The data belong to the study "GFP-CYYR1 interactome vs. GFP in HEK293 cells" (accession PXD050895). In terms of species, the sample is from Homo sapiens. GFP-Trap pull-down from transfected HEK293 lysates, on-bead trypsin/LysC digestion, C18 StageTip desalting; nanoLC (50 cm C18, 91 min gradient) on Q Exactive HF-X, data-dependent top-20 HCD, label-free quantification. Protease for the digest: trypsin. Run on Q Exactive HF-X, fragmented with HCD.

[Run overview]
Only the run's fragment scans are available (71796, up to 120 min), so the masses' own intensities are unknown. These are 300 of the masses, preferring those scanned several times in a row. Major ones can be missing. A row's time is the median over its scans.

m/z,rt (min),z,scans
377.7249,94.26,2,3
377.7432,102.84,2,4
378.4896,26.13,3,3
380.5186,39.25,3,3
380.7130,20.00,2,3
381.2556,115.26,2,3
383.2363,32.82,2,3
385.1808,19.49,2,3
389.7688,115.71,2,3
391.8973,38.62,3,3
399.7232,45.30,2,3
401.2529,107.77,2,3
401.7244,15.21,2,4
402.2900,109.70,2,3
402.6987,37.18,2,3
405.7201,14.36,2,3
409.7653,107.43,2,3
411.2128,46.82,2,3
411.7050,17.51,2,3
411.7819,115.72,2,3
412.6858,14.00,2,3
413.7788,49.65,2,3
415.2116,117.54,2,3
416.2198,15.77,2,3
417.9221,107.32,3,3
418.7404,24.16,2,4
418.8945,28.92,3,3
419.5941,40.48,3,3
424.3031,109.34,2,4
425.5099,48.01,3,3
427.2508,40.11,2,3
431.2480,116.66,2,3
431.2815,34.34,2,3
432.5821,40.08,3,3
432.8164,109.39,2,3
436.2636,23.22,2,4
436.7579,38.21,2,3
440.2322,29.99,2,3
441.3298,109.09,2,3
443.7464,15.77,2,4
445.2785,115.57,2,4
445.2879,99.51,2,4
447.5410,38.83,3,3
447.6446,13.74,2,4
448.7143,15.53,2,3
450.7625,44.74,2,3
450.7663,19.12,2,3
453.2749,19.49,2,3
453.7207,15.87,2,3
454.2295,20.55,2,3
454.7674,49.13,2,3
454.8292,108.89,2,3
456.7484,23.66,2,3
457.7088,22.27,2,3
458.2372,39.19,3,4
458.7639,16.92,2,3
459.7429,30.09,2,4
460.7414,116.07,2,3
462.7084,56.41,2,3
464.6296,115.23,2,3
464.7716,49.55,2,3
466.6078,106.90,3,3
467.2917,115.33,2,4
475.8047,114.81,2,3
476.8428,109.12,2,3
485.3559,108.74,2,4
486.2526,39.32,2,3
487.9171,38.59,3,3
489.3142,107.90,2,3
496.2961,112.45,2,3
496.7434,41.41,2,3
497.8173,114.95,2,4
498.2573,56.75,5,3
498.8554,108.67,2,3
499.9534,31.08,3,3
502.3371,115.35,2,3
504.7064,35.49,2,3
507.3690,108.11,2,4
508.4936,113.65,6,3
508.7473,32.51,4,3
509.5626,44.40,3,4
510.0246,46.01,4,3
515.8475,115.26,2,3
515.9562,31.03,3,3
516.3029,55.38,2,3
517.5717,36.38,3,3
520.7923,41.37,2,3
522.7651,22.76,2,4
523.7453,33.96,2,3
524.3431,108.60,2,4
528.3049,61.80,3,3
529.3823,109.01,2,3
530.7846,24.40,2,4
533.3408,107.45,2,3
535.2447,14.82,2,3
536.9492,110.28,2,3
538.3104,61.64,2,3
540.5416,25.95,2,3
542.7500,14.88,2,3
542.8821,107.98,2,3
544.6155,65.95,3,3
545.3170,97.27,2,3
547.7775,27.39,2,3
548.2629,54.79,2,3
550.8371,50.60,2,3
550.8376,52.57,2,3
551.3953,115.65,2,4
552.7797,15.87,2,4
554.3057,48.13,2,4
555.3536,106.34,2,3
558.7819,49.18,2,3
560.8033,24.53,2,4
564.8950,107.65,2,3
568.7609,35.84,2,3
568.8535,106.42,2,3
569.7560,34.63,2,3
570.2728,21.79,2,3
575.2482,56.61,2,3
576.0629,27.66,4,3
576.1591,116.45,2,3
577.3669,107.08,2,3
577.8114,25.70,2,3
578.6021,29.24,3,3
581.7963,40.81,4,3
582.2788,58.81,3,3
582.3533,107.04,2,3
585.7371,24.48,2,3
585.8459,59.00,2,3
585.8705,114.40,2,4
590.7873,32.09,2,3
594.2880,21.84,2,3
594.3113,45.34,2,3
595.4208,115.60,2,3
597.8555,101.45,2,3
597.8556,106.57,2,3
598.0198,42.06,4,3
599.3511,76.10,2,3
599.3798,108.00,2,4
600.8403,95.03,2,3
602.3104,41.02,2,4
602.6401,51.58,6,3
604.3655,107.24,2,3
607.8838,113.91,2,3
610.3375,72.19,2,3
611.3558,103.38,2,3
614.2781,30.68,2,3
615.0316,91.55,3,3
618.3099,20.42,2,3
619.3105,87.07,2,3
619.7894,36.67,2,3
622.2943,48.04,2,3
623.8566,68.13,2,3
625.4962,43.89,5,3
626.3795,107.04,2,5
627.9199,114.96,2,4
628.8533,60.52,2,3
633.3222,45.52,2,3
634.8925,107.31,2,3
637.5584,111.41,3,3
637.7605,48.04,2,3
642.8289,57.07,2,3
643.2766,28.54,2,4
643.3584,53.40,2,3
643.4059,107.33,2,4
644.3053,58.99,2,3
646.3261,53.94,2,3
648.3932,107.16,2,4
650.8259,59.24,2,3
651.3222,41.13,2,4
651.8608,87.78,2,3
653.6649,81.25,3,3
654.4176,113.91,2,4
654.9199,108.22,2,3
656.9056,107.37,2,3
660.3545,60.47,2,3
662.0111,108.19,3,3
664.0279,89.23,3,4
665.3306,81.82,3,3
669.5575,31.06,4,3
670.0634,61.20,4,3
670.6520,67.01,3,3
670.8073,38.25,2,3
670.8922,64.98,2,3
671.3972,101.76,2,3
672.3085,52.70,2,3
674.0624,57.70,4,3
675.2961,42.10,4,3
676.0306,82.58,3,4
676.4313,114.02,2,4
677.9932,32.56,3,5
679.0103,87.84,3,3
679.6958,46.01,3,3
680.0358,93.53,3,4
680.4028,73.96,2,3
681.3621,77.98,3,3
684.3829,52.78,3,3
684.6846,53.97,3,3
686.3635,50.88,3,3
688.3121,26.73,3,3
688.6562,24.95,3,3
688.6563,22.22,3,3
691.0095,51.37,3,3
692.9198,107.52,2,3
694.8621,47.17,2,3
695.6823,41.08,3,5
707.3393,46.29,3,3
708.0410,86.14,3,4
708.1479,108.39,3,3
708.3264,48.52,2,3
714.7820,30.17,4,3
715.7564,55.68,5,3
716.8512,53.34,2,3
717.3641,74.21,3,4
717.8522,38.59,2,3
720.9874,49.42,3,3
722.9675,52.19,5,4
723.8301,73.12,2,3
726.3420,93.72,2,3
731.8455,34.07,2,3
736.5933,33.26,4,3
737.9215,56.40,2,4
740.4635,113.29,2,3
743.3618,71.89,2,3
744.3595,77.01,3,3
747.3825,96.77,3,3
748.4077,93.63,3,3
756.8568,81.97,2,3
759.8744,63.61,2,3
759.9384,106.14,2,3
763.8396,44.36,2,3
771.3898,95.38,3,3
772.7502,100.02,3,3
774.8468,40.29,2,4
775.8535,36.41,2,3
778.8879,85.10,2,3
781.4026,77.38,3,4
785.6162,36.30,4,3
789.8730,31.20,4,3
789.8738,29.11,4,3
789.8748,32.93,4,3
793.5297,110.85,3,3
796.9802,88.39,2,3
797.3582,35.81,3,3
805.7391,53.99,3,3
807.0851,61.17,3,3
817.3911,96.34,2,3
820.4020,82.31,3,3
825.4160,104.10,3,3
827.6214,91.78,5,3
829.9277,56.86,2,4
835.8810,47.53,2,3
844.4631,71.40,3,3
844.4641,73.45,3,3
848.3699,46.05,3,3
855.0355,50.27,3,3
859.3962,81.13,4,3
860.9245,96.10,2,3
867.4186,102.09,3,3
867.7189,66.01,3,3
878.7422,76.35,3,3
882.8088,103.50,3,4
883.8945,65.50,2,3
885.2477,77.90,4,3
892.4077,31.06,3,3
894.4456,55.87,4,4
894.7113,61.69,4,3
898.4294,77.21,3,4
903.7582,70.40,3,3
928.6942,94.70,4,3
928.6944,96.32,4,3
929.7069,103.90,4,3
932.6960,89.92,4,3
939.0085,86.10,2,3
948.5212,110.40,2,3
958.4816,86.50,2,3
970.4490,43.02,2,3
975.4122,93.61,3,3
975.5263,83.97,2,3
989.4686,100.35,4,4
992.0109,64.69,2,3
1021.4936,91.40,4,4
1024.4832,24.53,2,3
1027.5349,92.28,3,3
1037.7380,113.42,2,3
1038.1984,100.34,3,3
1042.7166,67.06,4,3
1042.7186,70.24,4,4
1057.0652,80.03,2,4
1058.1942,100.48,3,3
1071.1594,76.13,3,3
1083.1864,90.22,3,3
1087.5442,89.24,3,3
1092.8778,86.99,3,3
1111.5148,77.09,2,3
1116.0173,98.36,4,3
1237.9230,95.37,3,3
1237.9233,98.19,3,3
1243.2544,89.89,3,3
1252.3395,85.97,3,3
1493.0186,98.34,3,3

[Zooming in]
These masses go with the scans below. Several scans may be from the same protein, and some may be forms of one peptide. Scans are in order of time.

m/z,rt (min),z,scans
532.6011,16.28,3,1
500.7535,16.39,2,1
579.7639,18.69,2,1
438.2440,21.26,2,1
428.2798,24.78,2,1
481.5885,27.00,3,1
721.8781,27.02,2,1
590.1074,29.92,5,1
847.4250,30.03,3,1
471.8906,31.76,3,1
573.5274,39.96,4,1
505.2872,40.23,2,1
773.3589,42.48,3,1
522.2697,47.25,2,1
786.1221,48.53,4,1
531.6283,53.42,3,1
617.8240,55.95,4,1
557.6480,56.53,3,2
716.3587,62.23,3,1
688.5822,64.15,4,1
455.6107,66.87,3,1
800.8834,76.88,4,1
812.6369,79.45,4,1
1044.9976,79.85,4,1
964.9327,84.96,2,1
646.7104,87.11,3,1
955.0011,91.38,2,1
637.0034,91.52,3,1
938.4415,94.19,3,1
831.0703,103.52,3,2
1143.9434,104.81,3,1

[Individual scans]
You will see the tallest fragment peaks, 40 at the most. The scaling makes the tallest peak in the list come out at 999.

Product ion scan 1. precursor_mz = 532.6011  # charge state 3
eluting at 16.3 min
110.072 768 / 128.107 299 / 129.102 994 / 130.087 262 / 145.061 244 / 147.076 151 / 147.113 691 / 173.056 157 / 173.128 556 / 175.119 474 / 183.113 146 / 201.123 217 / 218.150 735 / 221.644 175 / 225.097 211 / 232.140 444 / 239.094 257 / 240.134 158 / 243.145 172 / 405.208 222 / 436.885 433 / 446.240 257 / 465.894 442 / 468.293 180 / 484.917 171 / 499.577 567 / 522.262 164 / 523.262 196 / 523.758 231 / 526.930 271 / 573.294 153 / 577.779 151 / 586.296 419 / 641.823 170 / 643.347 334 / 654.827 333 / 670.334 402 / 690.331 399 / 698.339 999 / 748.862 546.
Fragment assignments:
m/z 175.119: y1 +R
m/z 405.208: y3 +TE
m/z 522.262: y9^2
m/z 586.296: y10^2 +Q
m/z 654.827: y11^2 +H
m/z 436.885: y11^3
m/z 698.339: y12^2 +S
m/z 465.894: y12^3
m/z 748.862: y13^2 +T
m/z 499.577: y13^3
m/z 201.123: b2 +VT
m/z 577.779: y10-NH3^2
m/z 183.113: b2-H2O
m/z 173.128: a2
m/z 110.072: immonium H
Assignment: VTSHQNRVGPDTER (secure, 99%)
Source protein: Ubiquitin-like modifier-activating enzyme 1 (UBA1, P22314)

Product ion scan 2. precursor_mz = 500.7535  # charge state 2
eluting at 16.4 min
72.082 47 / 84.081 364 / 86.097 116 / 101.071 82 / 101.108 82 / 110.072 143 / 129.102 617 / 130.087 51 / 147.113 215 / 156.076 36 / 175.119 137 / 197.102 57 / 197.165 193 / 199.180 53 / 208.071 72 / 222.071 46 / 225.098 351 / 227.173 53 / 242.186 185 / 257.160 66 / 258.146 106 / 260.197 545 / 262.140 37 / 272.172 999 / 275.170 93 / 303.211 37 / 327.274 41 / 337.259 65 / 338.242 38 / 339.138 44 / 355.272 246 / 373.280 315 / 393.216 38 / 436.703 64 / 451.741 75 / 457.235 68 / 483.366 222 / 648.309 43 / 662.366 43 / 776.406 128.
Fragment assignments:
m/z 147.113: y1 +K
m/z 303.211: y2 +R
m/z 662.366: y5 +LMD
m/z 776.406: y6 +N
m/z 457.235: y7^2 +H
m/z 225.098: b2 +SH
m/z 339.138: b3 +N
m/z 129.102: y1-H2O
m/z 130.087: y1-NH3
m/z 197.102: a2
m/z 84.081: immonium K-NH3
m/z 86.097: immonium L/I
m/z 101.108: immonium K
m/z 110.072: immonium H
Assignment: SHNLMDRK (secure, 99%)
Source protein: Zinc finger CCCH-type antiviral protein 1 (ZC3HAV1, Q7Z2W4)

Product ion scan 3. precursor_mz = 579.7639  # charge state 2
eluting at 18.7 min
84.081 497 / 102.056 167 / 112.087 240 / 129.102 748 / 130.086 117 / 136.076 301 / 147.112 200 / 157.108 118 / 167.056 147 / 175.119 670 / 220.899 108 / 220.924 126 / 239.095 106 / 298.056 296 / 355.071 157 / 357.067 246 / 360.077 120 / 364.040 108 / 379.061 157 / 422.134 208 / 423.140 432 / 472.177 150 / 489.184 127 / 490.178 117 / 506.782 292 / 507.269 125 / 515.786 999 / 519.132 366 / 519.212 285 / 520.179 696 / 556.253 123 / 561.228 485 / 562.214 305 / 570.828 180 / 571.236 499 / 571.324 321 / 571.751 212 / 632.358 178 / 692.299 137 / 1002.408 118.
Fragment assignments:
m/z 175.119: y1 +R
m/z 1002.408: y7
m/z 692.299: b5
m/z 157.108: y1-H2O
m/z 102.056: immonium E
m/z 112.087: immonium R-NH3
m/z 136.076: immonium Y
Assignment: RYENEYER (probable, 90%)
Source protein: Trichoplein keratin filament-binding protein (TCHP, Q9BT92)

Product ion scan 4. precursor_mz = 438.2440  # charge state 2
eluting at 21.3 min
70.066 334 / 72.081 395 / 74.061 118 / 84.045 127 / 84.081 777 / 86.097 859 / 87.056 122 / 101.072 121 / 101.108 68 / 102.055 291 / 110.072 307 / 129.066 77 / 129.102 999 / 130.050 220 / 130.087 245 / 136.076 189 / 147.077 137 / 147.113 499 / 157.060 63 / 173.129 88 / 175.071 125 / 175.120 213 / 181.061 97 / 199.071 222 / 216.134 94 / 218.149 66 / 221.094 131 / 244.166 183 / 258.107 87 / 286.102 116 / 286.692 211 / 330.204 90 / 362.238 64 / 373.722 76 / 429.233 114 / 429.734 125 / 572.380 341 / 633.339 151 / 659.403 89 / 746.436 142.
Fragment assignments:
m/z 147.113: y1 +K
m/z 362.238: y3 +SK
m/z 572.380: y5 +PL
m/z 286.692: y5^2
m/z 659.403: y6 +S
m/z 330.204: y6^2
m/z 746.436: y7 +S
m/z 373.722: y7^2
m/z 130.050: b1 +(ac)-S
m/z 129.102: y1-H2O
m/z 130.087: y1-NH3
m/z 199.071: b2-H2O
m/z 286.102: b3-H2O
m/z 102.055: a1
m/z 429.233: prec-H2O^2
m/z 429.734: prec-NH3^2
m/z 147.077: internal-SS-CO
m/z 157.060: internal-SS-H2O
m/z 175.071: internal-SS
m/z 216.134: internal-SK
m/z 70.066: immonium P
m/z 84.081: immonium K-NH3
m/z 86.097: immonium L/I
m/z 101.108: immonium K
Assignment: (ac)-SSSPLSKK (secure, 99%)
Source protein: Ubiquitin-like modifier-activating enzyme 1 (UBA1, P22314)

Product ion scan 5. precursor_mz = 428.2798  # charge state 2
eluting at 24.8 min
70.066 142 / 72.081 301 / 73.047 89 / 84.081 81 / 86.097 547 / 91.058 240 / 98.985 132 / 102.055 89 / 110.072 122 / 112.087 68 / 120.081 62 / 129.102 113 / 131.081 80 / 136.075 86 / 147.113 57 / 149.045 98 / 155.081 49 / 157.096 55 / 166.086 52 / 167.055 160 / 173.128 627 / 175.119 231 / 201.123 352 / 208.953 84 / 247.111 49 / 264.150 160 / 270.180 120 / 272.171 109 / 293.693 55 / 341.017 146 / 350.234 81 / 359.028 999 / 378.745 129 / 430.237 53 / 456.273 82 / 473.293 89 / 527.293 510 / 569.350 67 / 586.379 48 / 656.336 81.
Fragment assignments:
m/z 175.119: y1 +R
m/z 473.293: y4 +AAR
m/z 586.379: y5 +I
m/z 293.693: y5^2
m/z 350.234: y6^2 +L
m/z 378.745: y7^2 +G
m/z 157.096: b2 +VG
m/z 270.180: b3 +L
m/z 569.350: y5-NH3
m/z 129.102: a2
m/z 72.081: immonium V
m/z 86.097: immonium L/I
m/z 112.087: immonium R-NH3
Assignment: VGLIAARR (secure, 99%)
Source protein: Large ribosomal subunit protein uL2 (RPL8, P62917)

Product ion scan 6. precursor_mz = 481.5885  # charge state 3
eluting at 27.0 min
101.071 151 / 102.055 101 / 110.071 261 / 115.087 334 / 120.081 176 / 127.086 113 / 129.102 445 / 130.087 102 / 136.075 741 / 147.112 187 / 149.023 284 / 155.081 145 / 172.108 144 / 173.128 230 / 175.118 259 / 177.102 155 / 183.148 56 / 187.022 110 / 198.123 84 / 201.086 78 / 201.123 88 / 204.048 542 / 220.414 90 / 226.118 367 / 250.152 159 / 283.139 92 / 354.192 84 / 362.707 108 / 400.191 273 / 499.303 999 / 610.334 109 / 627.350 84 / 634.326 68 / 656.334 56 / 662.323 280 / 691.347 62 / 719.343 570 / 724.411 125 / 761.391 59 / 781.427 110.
Fragment assignments:
m/z 175.118: y1 +R
m/z 250.152: y4^2 +PQV
m/z 627.350: y5 +Q
m/z 724.411: y6 +P
m/z 362.707: y6^2
m/z 781.427: y7 +G
m/z 400.191: b3 +RQD
m/z 662.323: b5 +VY
m/z 719.343: b6 +G
m/z 610.334: y5-NH3
m/z 354.192: y6-NH3^2
m/z 634.326: a5
m/z 691.347: a6
m/z 127.086: internal-GP-CO
m/z 155.081: internal-GP
m/z 198.123: internal-PQ-CO
m/z 226.118: internal-PQ
m/z 283.139: internal-GPQ
m/z 101.071: immonium Q
m/z 136.075: immonium Y
Assignment: RQDVYGPQPQVR (secure, 99%)
Source protein: Catenin delta-1 (CTNND1, O60716)

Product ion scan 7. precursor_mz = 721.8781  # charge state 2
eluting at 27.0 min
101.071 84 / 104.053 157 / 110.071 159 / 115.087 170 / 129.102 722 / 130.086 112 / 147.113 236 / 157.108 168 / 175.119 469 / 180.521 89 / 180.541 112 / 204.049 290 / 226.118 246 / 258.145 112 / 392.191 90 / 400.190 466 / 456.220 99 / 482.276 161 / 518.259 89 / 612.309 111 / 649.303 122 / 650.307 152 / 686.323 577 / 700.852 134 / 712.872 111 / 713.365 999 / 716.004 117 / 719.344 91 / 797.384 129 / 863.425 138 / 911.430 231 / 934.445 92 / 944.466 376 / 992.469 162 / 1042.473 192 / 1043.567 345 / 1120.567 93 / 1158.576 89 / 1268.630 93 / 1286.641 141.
Same neutral mass as scan 6, at another charge and at about the same time. Shared peaks include that scan's b3, b6 and y1.
Fragment assignments:
m/z 175.119: y1 +R
m/z 1043.567: y9
m/z 1158.576: y10 +D
m/z 1286.641: y11 +Q
m/z 400.190: b3 +RQD
m/z 719.344: b6 +VYG
m/z 944.466: b8 +PQ
m/z 1268.630: b11 +PQV
m/z 157.108: y1-H2O
m/z 482.276: y4-NH3
m/z 712.872: prec-H2O^2
m/z 713.365: prec-NH3^2
m/z 101.071: immonium Q
Assignment: RQDVYGPQPQVR (secure, 99%)
Source protein: Catenin delta-1 (CTNND1, O60716)

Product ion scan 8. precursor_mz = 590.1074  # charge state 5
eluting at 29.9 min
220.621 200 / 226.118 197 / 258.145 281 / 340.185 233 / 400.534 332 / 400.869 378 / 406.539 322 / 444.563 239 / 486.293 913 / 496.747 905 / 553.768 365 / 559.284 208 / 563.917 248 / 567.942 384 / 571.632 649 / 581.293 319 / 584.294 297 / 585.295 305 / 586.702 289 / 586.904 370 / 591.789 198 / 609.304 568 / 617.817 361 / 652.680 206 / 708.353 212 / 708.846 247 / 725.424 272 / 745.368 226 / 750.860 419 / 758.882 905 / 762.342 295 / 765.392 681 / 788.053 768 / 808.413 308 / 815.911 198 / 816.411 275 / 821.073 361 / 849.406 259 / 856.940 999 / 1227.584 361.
Fragment assignments:
m/z 486.293: y4
m/z 708.353: y12^2
m/z 758.882: y13^2 +T
m/z 808.413: y14^2 +V
m/z 856.940: y15^2 +P
m/z 571.632: y15^3
m/z 496.747: b8^2
m/z 553.768: b9^2 +N
m/z 617.817: b10^2 +K
m/z 444.563: b11^3 +P
m/z 788.053: b20^3
m/z 821.073: b21^3 +V
m/z 258.145: y2-H2O
m/z 609.304: b10-NH3^2
m/z 586.702: prec-NH3^5
m/z 340.185: internal-PLE
m/z 586.904: prec-NH3^5 M+1
Assignment: HIRLENNDNKPVTNSRDTQEVPLEK (probable, 90%)
Source protein: YTH domain-containing family protein 1 (YTHDF1, Q9BYJ9) (or a close relative)

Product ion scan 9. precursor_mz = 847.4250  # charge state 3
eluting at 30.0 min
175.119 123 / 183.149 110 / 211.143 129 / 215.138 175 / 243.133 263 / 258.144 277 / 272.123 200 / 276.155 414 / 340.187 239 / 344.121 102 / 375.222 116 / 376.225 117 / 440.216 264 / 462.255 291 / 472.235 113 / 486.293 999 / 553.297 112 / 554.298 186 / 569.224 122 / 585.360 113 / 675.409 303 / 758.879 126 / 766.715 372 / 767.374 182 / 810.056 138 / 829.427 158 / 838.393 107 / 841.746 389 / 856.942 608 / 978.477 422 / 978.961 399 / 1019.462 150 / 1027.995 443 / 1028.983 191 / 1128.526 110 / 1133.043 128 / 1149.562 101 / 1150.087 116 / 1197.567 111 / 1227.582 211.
Relative to scan 8, this peptide measures about 406.25 Da lighter. Shared peaks include scan 8's y4, y13^2 and y15^2.
Fragment assignments:
m/z 276.155: y2 +EK
m/z 486.293: y4 +PL
m/z 585.360: y5 +V
m/z 758.879: y13^2
m/z 856.942: y15^2 +PV
m/z 1149.562: y20^2
m/z 766.715: y20^3
m/z 243.133: b2 +LE
m/z 1027.995: b18^2
m/z 1133.043: b20^2 +PL
m/z 1197.567: b21^2 +E
m/z 258.144: y2-H2O
m/z 569.224: b5-NH3
m/z 1019.462: b18-NH3^2
m/z 215.138: a2
m/z 841.746: prec-NH3^3
m/z 183.149: internal-PL-CO
m/z 211.143: internal-PL
m/z 340.187: internal-PLE
m/z 344.121: internal-NND
Assignment: LENNDNKPVTNSRDTQEVPLEK (probable, 90%)
Source protein: YTH domain-containing family protein 1 (YTHDF1, Q9BYJ9) (or a close relative)

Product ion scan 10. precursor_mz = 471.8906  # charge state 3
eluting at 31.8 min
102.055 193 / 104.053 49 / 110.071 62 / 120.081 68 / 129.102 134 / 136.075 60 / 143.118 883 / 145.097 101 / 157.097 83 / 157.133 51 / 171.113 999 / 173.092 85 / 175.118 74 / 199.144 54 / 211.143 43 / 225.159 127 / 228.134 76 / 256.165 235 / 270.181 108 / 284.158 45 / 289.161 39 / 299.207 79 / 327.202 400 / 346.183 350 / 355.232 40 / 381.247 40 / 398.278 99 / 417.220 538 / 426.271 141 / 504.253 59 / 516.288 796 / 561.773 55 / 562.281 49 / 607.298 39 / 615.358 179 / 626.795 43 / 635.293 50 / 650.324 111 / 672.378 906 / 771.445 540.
Fragment assignments:
m/z 650.324: y6
m/z 417.220: b3 +YRP
m/z 504.253: b4 +S
m/z 635.293: b5 +M
m/z 607.298: a5
m/z 102.055: immonium E
m/z 104.053: immonium M
m/z 136.075: immonium Y
Assignment: YRPSMEGYRAPS (uncertain, 50%)
Source protein: Catenin delta-1 (CTNND1, O60716), if the peptide is right

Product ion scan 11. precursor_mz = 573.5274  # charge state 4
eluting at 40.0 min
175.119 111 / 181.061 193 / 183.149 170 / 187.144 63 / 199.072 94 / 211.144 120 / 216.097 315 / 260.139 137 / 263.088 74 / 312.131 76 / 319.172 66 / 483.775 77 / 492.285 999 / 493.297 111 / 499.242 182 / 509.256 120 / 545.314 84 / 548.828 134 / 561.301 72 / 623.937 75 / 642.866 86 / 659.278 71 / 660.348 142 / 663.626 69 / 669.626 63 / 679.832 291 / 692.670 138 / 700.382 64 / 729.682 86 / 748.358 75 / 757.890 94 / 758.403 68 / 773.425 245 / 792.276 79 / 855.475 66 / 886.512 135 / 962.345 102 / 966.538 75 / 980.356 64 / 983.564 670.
Fragment assignments:
m/z 545.314: y4
m/z 660.348: y5 +D
m/z 773.425: y6 +I
m/z 886.512: y7 +L
m/z 983.564: y8 +P
m/z 492.285: y8^2
m/z 548.828: y9^2 +L
m/z 642.866: y11^2 +ST
m/z 700.382: y12^2 +D
m/z 757.890: y13^2 +D
m/z 692.670: y18^3
m/z 216.097: b2 +SQ
m/z 966.538: y8-NH3
m/z 483.775: y8-NH3^2
m/z 199.072: b2-NH3
m/z 183.149: internal-LP-CO
m/z 211.144: internal-LP
m/z 312.131: internal-SSH
Assignment: SQSSHSYDDSTLPLIDRNQK (secure, 99%)
Source protein: Catenin delta-1 (CTNND1, O60716)

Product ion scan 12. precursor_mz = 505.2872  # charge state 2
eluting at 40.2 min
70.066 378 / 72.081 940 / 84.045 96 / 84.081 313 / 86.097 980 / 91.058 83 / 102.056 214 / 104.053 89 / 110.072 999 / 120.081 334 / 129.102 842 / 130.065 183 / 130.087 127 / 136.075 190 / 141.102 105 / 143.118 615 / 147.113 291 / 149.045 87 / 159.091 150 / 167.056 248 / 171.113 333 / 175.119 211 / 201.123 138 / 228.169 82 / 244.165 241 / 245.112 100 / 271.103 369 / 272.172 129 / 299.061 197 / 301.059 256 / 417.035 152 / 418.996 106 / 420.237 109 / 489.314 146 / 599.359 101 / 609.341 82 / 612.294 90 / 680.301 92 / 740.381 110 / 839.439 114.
Fragment assignments:
m/z 271.103: y2 +HD
m/z 612.294: y5 +DII
m/z 740.381: y6 +K
m/z 420.237: y7^2 +V
m/z 171.113: b2 +GI
m/z 143.118: a2
m/z 228.169: internal-VK
m/z 72.081: immonium V
m/z 84.081: immonium K-NH3
m/z 86.097: immonium L/I
m/z 110.072: immonium H
Assignment: GIVKDIIHD (uncertain, 45%)
Source protein: Large ribosomal subunit protein uL2 (RPL8, P62917), if the peptide is right

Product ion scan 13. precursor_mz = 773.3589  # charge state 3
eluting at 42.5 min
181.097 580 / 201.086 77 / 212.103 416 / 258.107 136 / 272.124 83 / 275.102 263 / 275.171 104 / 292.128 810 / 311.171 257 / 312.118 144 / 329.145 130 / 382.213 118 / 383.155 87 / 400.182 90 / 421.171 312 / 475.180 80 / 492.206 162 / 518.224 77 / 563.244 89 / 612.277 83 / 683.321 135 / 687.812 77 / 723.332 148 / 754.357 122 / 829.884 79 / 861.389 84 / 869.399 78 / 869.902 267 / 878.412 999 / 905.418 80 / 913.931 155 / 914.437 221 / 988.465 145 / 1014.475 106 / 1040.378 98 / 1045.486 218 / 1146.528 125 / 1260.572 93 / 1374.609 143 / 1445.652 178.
Fragment assignments:
m/z 275.171: y3 +GAK
m/z 612.277: y6 +SCF
m/z 683.321: y7 +A
m/z 754.357: y8 +A
m/z 988.465: y10 +PH
m/z 1045.486: y11 +G
m/z 1146.528: y12 +T
m/z 1260.572: y13 +N
m/z 1374.609: y14 +N
m/z 687.812: y14^2
m/z 1445.652: y15 +A
m/z 723.332: y15^2
m/z 829.884: y17^2 +NV
m/z 878.412: y18^2 +P
m/z 913.931: y19^2 +A
m/z 292.128: b2 +YQ
m/z 421.171: b3 +E
m/z 492.206: b4 +A
m/z 563.244: b5 +A
m/z 869.399: y18-H2O^2
m/z 869.902: y18-NH3^2
m/z 905.418: y19-NH3^2
m/z 275.102: b2-NH3
m/z 475.180: b4-NH3
m/z 201.086: internal-EA
m/z 212.103: internal-PN
m/z 258.107: internal-QE
m/z 272.124: internal-EAA
m/z 311.171: internal-PNV
m/z 329.145: internal-QEA
m/z 400.182: internal-QEAA
m/z 914.437: y19^2 M+1
Assignment: YQEAAPNVANNTGPHAASCFGAK (secure, 99%)
Source protein: Catenin delta-1 (CTNND1, O60716)

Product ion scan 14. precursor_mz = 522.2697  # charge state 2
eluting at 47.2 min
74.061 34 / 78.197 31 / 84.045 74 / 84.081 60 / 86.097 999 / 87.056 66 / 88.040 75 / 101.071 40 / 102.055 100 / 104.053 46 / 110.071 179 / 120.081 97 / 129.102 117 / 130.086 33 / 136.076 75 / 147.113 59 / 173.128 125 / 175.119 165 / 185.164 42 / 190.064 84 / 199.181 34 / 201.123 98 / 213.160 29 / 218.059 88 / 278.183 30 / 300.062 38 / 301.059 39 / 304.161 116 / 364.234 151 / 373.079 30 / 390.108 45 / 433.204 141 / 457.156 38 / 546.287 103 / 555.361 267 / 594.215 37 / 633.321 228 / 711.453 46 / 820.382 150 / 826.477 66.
Fragment assignments:
m/z 175.119: y1 +R
m/z 555.361: y5
m/z 278.183: y5^2
m/z 711.453: y7 +GV
m/z 826.477: y8 +D
m/z 218.059: b2 +NC
m/z 390.108: b4 +DG
m/z 373.079: b4-NH3
m/z 87.056: a1
m/z 190.064: a2
m/z 185.164: internal-LV-CO
m/z 213.160: internal-LV
m/z 86.097: immonium L/I
m/z 88.040: immonium D
Assignment: NCDGVPALVR (secure, 99%)
Source protein: Catenin delta-1 (CTNND1, O60716)
Likely also present: LIHPDEDISLEER/3 at m/z 522.60, with y2 304.161, b3 364.234, y3 433.204, y4 546.287, y5 633.321, b7 820.382

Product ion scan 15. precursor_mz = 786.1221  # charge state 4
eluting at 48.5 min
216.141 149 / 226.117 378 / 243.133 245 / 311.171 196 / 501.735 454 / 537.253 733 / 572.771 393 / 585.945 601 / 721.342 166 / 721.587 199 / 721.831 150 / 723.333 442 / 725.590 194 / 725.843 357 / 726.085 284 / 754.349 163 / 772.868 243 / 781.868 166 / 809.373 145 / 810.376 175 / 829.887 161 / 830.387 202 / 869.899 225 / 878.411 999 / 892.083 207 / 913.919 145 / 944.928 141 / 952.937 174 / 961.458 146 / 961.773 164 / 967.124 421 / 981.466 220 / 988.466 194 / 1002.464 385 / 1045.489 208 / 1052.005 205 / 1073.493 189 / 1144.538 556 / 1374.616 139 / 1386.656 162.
Compared with scan 13, the neutral mass is about 823.40 Da heavier. The peaks in common include scan 13's y8, y10, y11, y14, y15^2, y17^2, y18^2 and y19^2. Shifted by that mass: that scan's b5 to 1386.656 (b12 here).
Fragment assignments:
m/z 754.349: y8
m/z 988.466: y10 +PH
m/z 1045.489: y11 +G
m/z 1374.616: y14 +NNT
m/z 723.333: y15^2 +A
m/z 772.868: y16^2 +V
m/z 829.887: y17^2 +N
m/z 878.411: y18^2 +P
m/z 585.945: y18^3
m/z 913.919: y19^2 +A
m/z 892.083: y26^3
m/z 967.124: y28^3 +PQ
m/z 725.590: y28^4
m/z 243.133: b2 +EI
m/z 1386.656: b12
m/z 869.899: y18-NH3^2
m/z 781.868: prec-NH3^4
m/z 226.117: internal-PQ
m/z 311.171: internal-PNV
m/z 725.843: y28^4 M+1
m/z 830.387: y17^2 M+1
Assignment: EIPQAERYQEAAPNVANNTGPHAASCFGAK (probable, 90%)
Source protein: Catenin delta-1 (CTNND1, O60716)

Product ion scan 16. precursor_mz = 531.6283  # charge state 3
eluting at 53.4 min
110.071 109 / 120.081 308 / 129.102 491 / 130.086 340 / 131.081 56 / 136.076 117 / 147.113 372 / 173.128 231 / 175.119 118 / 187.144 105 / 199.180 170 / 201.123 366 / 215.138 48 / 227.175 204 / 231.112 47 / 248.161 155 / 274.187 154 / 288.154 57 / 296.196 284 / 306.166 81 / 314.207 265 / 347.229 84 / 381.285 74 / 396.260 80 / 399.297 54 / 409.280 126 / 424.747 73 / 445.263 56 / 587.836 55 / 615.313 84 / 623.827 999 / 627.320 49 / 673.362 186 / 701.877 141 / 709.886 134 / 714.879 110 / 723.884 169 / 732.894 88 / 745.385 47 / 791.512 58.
Fragment assignments:
m/z 147.113: y1 +K
m/z 248.161: y2 +T
m/z 347.229: y3 +V
m/z 745.385: y6 +PWD
m/z 424.747: b6^2
m/z 623.827: b9^2 +PWD
m/z 673.362: b10^2 +V
m/z 723.884: b11^2 +T
m/z 129.102: y1-H2O
m/z 130.086: y1-NH3
m/z 709.886: y11-H2O^2
m/z 615.313: b9-NH3^2
m/z 714.879: b11-H2O^2
m/z 173.128: internal-VT-CO
m/z 201.123: internal-VT
m/z 120.081: immonium F
Assignment: RQFLFRPWDVTK (favoured, 80%)
Source protein: Ubiquitin-like modifier-activating enzyme 1 (UBA1, P22314), if the peptide is right

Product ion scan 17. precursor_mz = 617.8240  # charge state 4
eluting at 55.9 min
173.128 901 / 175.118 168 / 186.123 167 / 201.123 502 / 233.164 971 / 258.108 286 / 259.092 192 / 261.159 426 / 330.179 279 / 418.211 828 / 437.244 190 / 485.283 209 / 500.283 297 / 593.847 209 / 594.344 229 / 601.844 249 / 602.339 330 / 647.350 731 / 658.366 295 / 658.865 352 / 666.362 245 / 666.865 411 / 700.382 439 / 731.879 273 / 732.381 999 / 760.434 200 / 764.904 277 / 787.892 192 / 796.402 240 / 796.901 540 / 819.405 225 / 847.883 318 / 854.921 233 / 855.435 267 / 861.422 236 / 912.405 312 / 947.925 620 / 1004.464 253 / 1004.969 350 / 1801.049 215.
Fragment assignments:
m/z 819.405: y15^2
m/z 854.921: y16^2 +A
m/z 500.283: b4
m/z 647.350: b5 +F
m/z 760.434: b6 +I
m/z 418.211: y4-NH3
Assignment: RTELFIAAEGIHTGQFVYCGKK (uncertain, 60%)
Source protein: Large ribosomal subunit protein uL2 (RPL8, P62917), if the peptide is right

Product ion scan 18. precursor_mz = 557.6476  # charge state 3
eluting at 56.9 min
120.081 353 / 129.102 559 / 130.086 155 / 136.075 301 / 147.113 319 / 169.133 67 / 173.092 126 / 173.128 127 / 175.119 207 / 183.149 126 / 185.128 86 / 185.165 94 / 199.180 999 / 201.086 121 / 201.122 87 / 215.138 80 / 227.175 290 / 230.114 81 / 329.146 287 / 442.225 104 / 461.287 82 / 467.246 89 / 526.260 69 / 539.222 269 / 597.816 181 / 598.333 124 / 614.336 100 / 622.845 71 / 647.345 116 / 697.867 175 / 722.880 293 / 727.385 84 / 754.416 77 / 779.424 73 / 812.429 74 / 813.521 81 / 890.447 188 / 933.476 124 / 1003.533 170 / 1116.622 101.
Fragment assignments:
m/z 147.113: y1 +K
m/z 461.287: y3 +WK
m/z 727.385: y5 +EH
m/z 890.447: y6 +Y
m/z 1003.533: y7 +L
m/z 1116.622: y8 +L
m/z 622.845: y9^2 +Q
m/z 722.880: y11^2 +AE
m/z 779.424: y12^2 +I
m/z 227.175: b2 +LI
m/z 129.102: y1-H2O
m/z 130.086: y1-NH3
m/z 199.180: a2
m/z 173.092: internal-AE-CO
m/z 185.128: internal-IA
m/z 201.086: internal-AE
m/z 329.146: internal-AEQ
m/z 136.075: immonium Y
Assignment: LIAEQLLYEHWKK (secure, 99%)
Source protein: Trichoplein keratin filament-binding protein (TCHP, Q9BT92)

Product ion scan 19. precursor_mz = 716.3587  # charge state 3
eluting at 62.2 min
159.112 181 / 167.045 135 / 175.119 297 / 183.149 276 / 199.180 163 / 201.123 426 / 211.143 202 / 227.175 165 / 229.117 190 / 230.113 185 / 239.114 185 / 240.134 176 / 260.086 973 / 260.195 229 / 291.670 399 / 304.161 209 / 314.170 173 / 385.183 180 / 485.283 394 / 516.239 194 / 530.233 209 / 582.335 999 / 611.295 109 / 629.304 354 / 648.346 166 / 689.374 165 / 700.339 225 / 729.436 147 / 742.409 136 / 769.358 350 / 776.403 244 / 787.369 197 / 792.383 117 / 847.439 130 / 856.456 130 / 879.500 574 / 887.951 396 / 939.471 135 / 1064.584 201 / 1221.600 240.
Fragment assignments:
m/z 260.195: y2 +KI
m/z 729.436: y6
m/z 887.951: y16^2
m/z 260.086: b3 +SGD
Assignment: SGDLGDM(ox)EPLKGTTPLMQKI (uncertain, 60%)
Source protein: a variant or close relative of Catenin delta-1 (CTNND1, O60716), if the peptide is right
Likely also present: HTFSGVASVESSSGEAFHVGKTPIVGQPSIPGGPVR/5 at m/z 715.97, with y1 175.119, b2 239.114, y5 485.283, b5 530.233, y6 582.335, b6 629.304, b7 700.339, b8 787.369, y9 879.500, y11 1064.584

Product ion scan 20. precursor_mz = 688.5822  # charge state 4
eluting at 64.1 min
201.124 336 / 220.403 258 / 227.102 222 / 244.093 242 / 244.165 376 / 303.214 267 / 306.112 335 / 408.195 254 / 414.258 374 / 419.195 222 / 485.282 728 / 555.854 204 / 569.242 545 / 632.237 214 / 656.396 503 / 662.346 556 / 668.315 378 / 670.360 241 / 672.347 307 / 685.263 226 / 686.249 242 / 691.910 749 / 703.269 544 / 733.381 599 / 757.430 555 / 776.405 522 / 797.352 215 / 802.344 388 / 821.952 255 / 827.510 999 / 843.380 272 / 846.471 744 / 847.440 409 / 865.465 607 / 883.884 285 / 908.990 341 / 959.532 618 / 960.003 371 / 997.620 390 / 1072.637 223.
Fragment assignments:
m/z 303.214: y2 +RK
m/z 827.510: y7
m/z 414.258: y7^2
m/z 997.620: y9 +GL
m/z 555.854: y10^2 +L
m/z 656.396: y12^2 +NS
m/z 691.910: y13^2 +A
m/z 757.430: y14^2 +M
m/z 821.952: y15^2 +E
m/z 865.465: y16^2 +S
m/z 908.990: y17^2 +S
m/z 244.093: b2 +QD
m/z 632.237: b5 +MEQ
m/z 703.269: b6 +A
m/z 685.263: b6-H2O
m/z 686.249: b6-NH3
m/z 201.124: internal-SL
Assignment: QDMEQAMTSSEMANSLGLPALKDRK (secure, 99%)
Source protein: ADP-ribosylation factor-like protein 1 (ARL1, P40616)
Likely also present: TGM(ox)ILLAGEITSR/2 at m/z 689.37, with b3 306.112, b4 419.195, y6 662.346, y7 733.381, y8 846.471, y10 1072.637

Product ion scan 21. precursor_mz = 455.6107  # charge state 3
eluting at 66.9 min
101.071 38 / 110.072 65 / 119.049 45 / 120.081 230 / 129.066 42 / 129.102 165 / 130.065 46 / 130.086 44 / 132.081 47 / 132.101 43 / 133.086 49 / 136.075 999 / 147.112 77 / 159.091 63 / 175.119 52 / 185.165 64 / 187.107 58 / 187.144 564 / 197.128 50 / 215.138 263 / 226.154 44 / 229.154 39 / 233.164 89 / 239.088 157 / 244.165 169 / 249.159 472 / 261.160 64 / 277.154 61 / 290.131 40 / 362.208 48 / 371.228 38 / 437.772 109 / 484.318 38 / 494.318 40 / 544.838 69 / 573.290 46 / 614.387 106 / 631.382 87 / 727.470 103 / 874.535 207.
Fragment assignments:
m/z 147.112: y1 +K
m/z 244.165: y2 +P
m/z 614.387: y5 +EKL
m/z 727.470: y6 +I
m/z 874.535: y7 +F
m/z 437.772: y7^2
m/z 494.318: y8^2 +L
m/z 544.838: y9^2 +T
m/z 277.154: b2 +YI
m/z 129.102: y1-H2O
m/z 130.086: y1-NH3
m/z 226.154: y2-H2O
m/z 249.159: a2
m/z 187.144: internal-IT-CO
m/z 197.128: internal-IT-H2O
m/z 215.138: internal-IT
m/z 233.164: internal-LF-CO
m/z 261.160: internal-LF
m/z 362.208: internal-TLF
m/z 371.228: internal-IEK
m/z 120.081: immonium F
m/z 136.075: immonium Y
Assignment: YITLFIEKLPK (secure, 99%)
Source protein: STAM-binding protein (STAMBP, O95630)

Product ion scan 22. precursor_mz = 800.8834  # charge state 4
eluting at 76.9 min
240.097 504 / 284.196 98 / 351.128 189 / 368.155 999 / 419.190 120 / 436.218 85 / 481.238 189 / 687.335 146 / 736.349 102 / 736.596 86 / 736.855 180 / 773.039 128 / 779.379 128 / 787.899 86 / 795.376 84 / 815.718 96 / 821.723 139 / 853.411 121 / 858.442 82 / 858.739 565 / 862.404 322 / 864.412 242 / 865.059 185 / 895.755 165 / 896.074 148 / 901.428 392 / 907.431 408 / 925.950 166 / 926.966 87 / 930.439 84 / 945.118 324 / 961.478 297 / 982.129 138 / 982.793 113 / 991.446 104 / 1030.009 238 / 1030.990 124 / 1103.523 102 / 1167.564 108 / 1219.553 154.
Fragment assignments:
m/z 787.899: y12^2
m/z 925.950: y14^2 +FE
m/z 961.478: y15^2 +A
m/z 1030.009: y16^2 +H
m/z 1103.523: y17^2 +F
m/z 1167.564: y18^2 +Q
m/z 821.723: y19^3 +E
m/z 864.412: y20^3 +Q
m/z 907.431: y21^3 +E
m/z 945.118: y22^3 +L
m/z 240.097: b2 +(pyro)-QQ
m/z 368.155: b3 +Q
m/z 481.238: b4 +L
m/z 779.379: y12-NH3^2
m/z 351.128: b3-NH3
m/z 991.446: b16-H2O^2
Assignment: (pyro)-QQQLEQEQFHAFEEMIRNQELEKER (probable, 90%)
Source protein: STAM-binding protein (STAMBP, O95630)

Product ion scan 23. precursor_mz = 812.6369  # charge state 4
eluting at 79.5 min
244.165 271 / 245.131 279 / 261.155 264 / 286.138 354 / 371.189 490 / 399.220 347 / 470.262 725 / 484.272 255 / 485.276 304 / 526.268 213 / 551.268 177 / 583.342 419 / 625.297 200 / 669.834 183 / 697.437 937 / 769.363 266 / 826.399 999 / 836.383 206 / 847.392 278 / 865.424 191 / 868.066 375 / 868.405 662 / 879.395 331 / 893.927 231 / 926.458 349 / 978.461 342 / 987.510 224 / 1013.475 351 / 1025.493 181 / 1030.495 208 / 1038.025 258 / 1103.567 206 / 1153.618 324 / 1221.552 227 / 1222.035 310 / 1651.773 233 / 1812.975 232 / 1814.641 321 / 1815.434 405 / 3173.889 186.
Fragment assignments: -
Assignment: no confident match

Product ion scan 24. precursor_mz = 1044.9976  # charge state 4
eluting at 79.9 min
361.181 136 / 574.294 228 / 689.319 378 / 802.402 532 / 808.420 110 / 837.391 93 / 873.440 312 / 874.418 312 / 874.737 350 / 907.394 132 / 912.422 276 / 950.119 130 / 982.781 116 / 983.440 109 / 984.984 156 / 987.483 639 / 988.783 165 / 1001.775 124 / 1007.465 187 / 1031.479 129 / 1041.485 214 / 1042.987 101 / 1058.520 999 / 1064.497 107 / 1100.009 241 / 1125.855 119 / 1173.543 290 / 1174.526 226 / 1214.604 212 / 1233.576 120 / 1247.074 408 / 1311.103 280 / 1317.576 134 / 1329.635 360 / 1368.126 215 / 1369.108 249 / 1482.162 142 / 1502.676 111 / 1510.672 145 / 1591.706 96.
Fragment assignments:
m/z 361.181: y3 +DAR
m/z 574.294: y5 +NV
m/z 689.319: y6 +D
m/z 802.402: y7 +L
m/z 873.440: y8 +A
m/z 987.483: y9 +N
m/z 1058.520: y10 +A
m/z 1214.604: y12 +GV
m/z 1329.635: y13 +D
m/z 984.984: b17^2
m/z 1100.009: b19^2 +DD
m/z 1173.543: b20^2 +F
m/z 1247.074: b21^2 +F
m/z 1311.103: b22^2 +Q
m/z 874.418: b22^3
m/z 1368.126: b23^2 +N
m/z 912.422: b23^3
m/z 950.119: b24^3 +L
m/z 1482.162: b25^2 +D
m/z 1510.672: b26^2 +G
m/z 1007.465: b26^3
m/z 1125.855: b30^3
m/z 1041.485: y10-NH3
Assignment: VTSHQNRVGPDTERIYDDDFFQNLDGVANALDNVDAR (probable, 90%)
Source protein: Ubiquitin-like modifier-activating enzyme 1 (UBA1, P22314)

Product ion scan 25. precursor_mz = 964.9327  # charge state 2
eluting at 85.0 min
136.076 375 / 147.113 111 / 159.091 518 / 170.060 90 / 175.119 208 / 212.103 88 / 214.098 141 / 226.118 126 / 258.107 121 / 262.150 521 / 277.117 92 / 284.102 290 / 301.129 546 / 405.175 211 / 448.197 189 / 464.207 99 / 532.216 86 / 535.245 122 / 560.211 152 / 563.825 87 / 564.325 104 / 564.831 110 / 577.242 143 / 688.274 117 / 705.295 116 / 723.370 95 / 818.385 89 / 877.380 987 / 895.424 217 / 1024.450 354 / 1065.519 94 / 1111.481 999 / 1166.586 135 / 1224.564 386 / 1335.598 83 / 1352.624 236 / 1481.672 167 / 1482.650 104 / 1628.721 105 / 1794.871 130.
Fragment assignments:
m/z 175.119: y1 +R
m/z 262.150: y2 +S
m/z 464.207: y4 +SD
m/z 535.245: y5 +A
m/z 877.380: y8 +PNM
m/z 1024.450: y9 +F
m/z 1111.481: y10 +S
m/z 1224.564: y11 +I
m/z 1352.624: y12 +Q
m/z 1481.672: y13 +E
m/z 1628.721: y14 +F
m/z 301.129: b2 +WN
m/z 448.197: b3 +F
m/z 577.242: b4 +E
m/z 705.295: b5 +Q
m/z 818.385: b6 +I
m/z 1335.598: y12-NH3
m/z 284.102: b2-NH3
m/z 560.211: b4-NH3
m/z 688.274: b5-NH3
m/z 212.103: internal-PN
m/z 258.107: internal-EQ
m/z 277.117: internal-FE
m/z 405.175: internal-FEQ
m/z 159.091: immonium W
Assignment: WNFEQISFPNMASDSR (secure, 99%)
Source protein: tRNA-splicing endonuclease subunit Sen54 (TSEN54, Q7Z6J9)

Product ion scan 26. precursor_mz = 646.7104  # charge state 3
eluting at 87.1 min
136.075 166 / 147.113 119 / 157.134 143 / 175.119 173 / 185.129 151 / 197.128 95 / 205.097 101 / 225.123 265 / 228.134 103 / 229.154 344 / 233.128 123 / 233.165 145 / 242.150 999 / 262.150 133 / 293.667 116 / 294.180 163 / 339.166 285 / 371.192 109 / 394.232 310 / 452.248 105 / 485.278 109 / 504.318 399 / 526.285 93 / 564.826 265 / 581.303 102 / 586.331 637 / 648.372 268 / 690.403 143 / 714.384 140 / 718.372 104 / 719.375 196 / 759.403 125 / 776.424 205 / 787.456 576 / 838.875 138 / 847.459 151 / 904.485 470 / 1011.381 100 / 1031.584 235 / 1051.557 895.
Fragment assignments:
m/z 175.119: y1 +R
m/z 690.403: y6
m/z 787.456: y7 +P
m/z 394.232: y7^2
m/z 185.129: b2 +LA
m/z 157.134: a2
Assignment: LALEQLLEQLPPAHPLR (probable, 90%)
Source protein: Serine/threonine-protein kinase N3 (PKN3, Q6P5Z2)

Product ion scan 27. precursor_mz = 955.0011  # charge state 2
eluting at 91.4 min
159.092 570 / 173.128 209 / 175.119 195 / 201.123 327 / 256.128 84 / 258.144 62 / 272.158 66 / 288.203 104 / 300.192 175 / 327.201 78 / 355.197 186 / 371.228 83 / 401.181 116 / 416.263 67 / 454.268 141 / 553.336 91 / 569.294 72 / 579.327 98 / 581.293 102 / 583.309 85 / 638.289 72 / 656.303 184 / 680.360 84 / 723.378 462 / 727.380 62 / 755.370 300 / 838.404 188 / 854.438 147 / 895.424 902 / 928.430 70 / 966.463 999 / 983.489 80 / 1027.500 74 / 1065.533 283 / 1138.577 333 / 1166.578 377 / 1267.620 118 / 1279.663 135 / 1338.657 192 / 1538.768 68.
Fragment assignments:
m/z 581.293: y5
m/z 680.360: y6 +V
m/z 1138.577: y10
m/z 1267.620: y11 +E
m/z 1338.657: y12 +A
m/z 1538.768: y14 +SL
m/z 201.123: b2 +SL
m/z 300.192: b3 +V
m/z 371.228: b4 +A
m/z 553.336: b6-H2O
m/z 173.128: a2
m/z 258.144: internal-VAS
m/z 272.158: internal-ASL
Assignment: SLVASLAEPDFVVTDFAK (secure, 99%)
Source protein: Ubiquitin-like modifier-activating enzyme 1 (UBA1, P22314)

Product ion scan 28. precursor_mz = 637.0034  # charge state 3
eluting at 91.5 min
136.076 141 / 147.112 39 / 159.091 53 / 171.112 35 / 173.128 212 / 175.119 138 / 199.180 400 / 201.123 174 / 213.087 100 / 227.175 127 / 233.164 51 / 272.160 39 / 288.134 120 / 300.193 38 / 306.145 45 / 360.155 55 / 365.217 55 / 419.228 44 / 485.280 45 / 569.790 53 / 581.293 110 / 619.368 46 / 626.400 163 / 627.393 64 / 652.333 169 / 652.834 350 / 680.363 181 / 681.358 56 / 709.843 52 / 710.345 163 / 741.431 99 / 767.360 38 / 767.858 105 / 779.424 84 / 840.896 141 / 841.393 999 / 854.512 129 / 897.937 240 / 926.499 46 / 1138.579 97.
The same neutral mass as scan 27, at another charge and at about the same time. Recurring here: that scan's b2, b3, y5, y6 and y10.
Fragment assignments:
m/z 147.112: y1 +K
m/z 365.217: y3 +FA
m/z 581.293: y5 +TD
m/z 680.363: y6 +V
m/z 779.424: y7 +V
m/z 926.499: y8 +F
m/z 1138.579: y10 +PD
m/z 569.790: y10^2
m/z 201.123: b2 +SL
m/z 300.193: b3 +V
m/z 173.128: a2
m/z 272.160: internal-ASL
m/z 360.155: internal-PDF
Assignment: SLVASLAEPDFVVTDFAK (secure, 99%)
Source protein: Ubiquitin-like modifier-activating enzyme 1 (UBA1, P22314)

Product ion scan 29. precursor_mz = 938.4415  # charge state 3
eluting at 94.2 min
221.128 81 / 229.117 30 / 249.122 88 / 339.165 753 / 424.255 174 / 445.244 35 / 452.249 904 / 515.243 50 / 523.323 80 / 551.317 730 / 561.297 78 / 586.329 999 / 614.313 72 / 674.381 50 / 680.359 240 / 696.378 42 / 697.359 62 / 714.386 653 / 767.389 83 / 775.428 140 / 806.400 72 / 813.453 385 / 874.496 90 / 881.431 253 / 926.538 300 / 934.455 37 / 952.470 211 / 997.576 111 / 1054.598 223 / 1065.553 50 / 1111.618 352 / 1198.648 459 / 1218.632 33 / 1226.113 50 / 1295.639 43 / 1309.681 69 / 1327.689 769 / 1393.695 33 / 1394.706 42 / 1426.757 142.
Fragment assignments:
m/z 1393.695: y12
m/z 697.359: y12^2
m/z 1394.706: y12 M+1
Assignment: (ac)-MDDSEVESTASILASVKEQEAQFEK (uncertain, 60%)
Source protein: Catenin delta-1 (CTNND1, O60716), if the peptide is right
Likely also present: TFITIGDRNFEVEADDLVTISELGR/3 at m/z 937.48, with b2 249.122, y5 561.297, y6 674.381, y7 775.428, y8 874.496

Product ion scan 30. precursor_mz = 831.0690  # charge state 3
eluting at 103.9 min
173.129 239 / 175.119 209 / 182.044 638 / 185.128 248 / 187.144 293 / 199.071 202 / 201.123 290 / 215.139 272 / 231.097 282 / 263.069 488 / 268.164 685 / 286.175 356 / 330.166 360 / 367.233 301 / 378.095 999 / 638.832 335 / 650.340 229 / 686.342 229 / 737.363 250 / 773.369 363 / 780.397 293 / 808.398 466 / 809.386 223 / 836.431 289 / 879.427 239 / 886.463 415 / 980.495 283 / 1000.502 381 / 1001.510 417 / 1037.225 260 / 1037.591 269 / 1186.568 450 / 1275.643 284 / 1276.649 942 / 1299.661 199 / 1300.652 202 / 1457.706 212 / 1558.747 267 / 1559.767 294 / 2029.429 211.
Fragment assignments:
m/z 686.342: y6
m/z 773.369: y7 +S
m/z 886.463: y8 +L
m/z 1000.502: y9 +N
m/z 1186.568: y10 +W
m/z 1299.661: y11 +L
m/z 650.340: y11^2
m/z 1457.706: y13 +GT
m/z 1558.747: y14 +T
m/z 836.431: y15^2 +I
m/z 263.069: b2 +DM(ox)
m/z 378.095: b3 +D
m/z 199.071: b2-CH4SO
m/z 330.166: internal-DLT
m/z 1001.510: y9 M+1
Assignment: DM(ox)DLTEVITGTLWNLSSHDSIK (probable, 90%)
Source protein: Catenin delta-1 (CTNND1, O60716)

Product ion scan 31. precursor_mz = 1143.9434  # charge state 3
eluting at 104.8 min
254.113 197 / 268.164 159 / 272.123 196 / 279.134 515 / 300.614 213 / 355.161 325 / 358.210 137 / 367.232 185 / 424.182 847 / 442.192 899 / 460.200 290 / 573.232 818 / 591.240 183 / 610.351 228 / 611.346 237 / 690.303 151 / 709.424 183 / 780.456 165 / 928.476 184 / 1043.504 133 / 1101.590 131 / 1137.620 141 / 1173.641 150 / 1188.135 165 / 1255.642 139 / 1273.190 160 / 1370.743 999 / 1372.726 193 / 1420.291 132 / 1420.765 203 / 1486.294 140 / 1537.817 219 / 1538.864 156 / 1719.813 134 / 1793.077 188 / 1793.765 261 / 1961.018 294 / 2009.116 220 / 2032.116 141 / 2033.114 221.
Fragment assignments:
m/z 1961.018: y17
m/z 2032.116: y18 +A
m/z 1101.590: y20^2 +AV
m/z 1370.743: y26^2
m/z 1420.291: y27^2 +V
m/z 272.123: b3 +(ac)-AAS
m/z 460.200: b5 +TS
m/z 591.240: b6 +M
m/z 690.303: b7 +V
m/z 254.113: b3-H2O
m/z 355.161: b4-H2O
m/z 442.192: b5-H2O
m/z 573.232: b6-H2O
m/z 268.164: internal-PVA
m/z 367.232: internal-VPVA
m/z 2033.114: y18 M+1
Assignment: (ac)-AASTSMVPVAVTAAVAPVLSINSDFSDLREIKK (uncertain, 60%)
Source protein: Cell division cycle protein 23 homolog (CDC23, Q9UJX2), if the peptide is right

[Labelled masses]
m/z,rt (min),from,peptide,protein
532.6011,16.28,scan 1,VTSHQNRVGPDTER,UBA1
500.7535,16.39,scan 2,SHNLMDRK,ZC3HAV1
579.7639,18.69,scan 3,RYENEYER,TCHP
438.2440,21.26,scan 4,(ac)-SSSPLSKK,UBA1
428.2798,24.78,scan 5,VGLIAARR,RPL8
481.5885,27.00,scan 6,RQDVYGPQPQVR,CTNND1
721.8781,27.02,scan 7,RQDVYGPQPQVR,CTNND1
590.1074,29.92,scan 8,HIRLENNDNKPVTNSRDTQEVPLEK,YTHDF1 (or a close relative)
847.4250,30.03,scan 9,LENNDNKPVTNSRDTQEVPLEK,YTHDF1 (or a close relative)
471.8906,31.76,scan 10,YRPSMEGYRAPS (uncertain),"CTNND1, if the peptide is right"
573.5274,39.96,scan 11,SQSSHSYDDSTLPLIDRNQK,CTNND1
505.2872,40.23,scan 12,GIVKDIIHD (only a guess),"RPL8, if the peptide is right"
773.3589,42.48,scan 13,YQEAAPNVANNTGPHAASCFGAK,CTNND1
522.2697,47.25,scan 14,NCDGVPALVR,CTNND1
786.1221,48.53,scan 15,EIPQAERYQEAAPNVANNTGPHAASCFGAK,CTNND1
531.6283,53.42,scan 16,RQFLFRPWDVTK (uncertain),"UBA1, if the peptide is right"
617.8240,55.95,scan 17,RTELFIAAEGIHTGQFVYCGKK (uncertain),"RPL8, if the peptide is right"
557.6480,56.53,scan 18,LIAEQLLYEHWKK,TCHP
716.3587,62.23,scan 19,SGDLGDM(ox)EPLKGTTPLMQKI (uncertain),"a variant or close relative of CTNND1, if the peptide is right"
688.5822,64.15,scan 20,QDMEQAMTSSEMANSLGLPALKDRK,ARL1
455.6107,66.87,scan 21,YITLFIEKLPK,STAMBP
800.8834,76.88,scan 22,(pyro)-QQQLEQEQFHAFEEMIRNQELEKER,STAMBP
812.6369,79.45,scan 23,not assigned,-
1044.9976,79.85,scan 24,VTSHQNRVGPDTERIYDDDFFQNLDGVANALDNVDAR,UBA1
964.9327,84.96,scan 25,WNFEQISFPNMASDSR,TSEN54
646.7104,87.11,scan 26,LALEQLLEQLPPAHPLR,PKN3
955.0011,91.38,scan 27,SLVASLAEPDFVVTDFAK,UBA1
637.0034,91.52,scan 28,SLVASLAEPDFVVTDFAK,UBA1
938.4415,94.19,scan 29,(ac)-MDDSEVESTASILASVKEQEAQFEK (uncertain),"CTNND1, if the peptide is right"
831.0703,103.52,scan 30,DM(ox)DLTEVITGTLWNLSSHDSIK,CTNND1
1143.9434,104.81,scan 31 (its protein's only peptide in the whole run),(ac)-AASTSMVPVAVTAAVAPVLSINSDFSDLREIKK (uncertain),"CDC23, if the peptide is right (rests on one peptide)"

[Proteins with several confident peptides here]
- Scans 1, 4, 24, 27 and 28: 4 peptides of Ubiquitin-like modifier-activating enzyme 1 (UBA1, P22314). These scans cover residues 2-9, 305-322 and 545-581 of its 1058 residues. Scan 16 may belong here too.
- Scans 3 and 18: 2 peptides of Trichoplein keratin filament-binding protein (TCHP, Q9BT92). These scans cover residues 133-145 and 186-193 of its 498 residues.
- Scans 6, 7, 11, 13, 14, 15 and 30: 6 peptides of Catenin delta-1 (CTNND1, O60716). These scans cover residues 253-264, 449-458, 465-486, 593-622 and 859-878 of its 968 residues. Scans 10, 19 and 29 may belong here too.
- Scans 8 and 9: 2 peptides of YTH domain-containing family protein 1 (YTHDF1, Q9BYJ9). These scans cover residues 491-515 of its 559 residues. Each could also come from a close relative.
- Scans 21 and 22: 2 peptides of STAM-binding protein (STAMBP, O95630). These scans cover residues 66-76 and 154-178 of its 424 residues.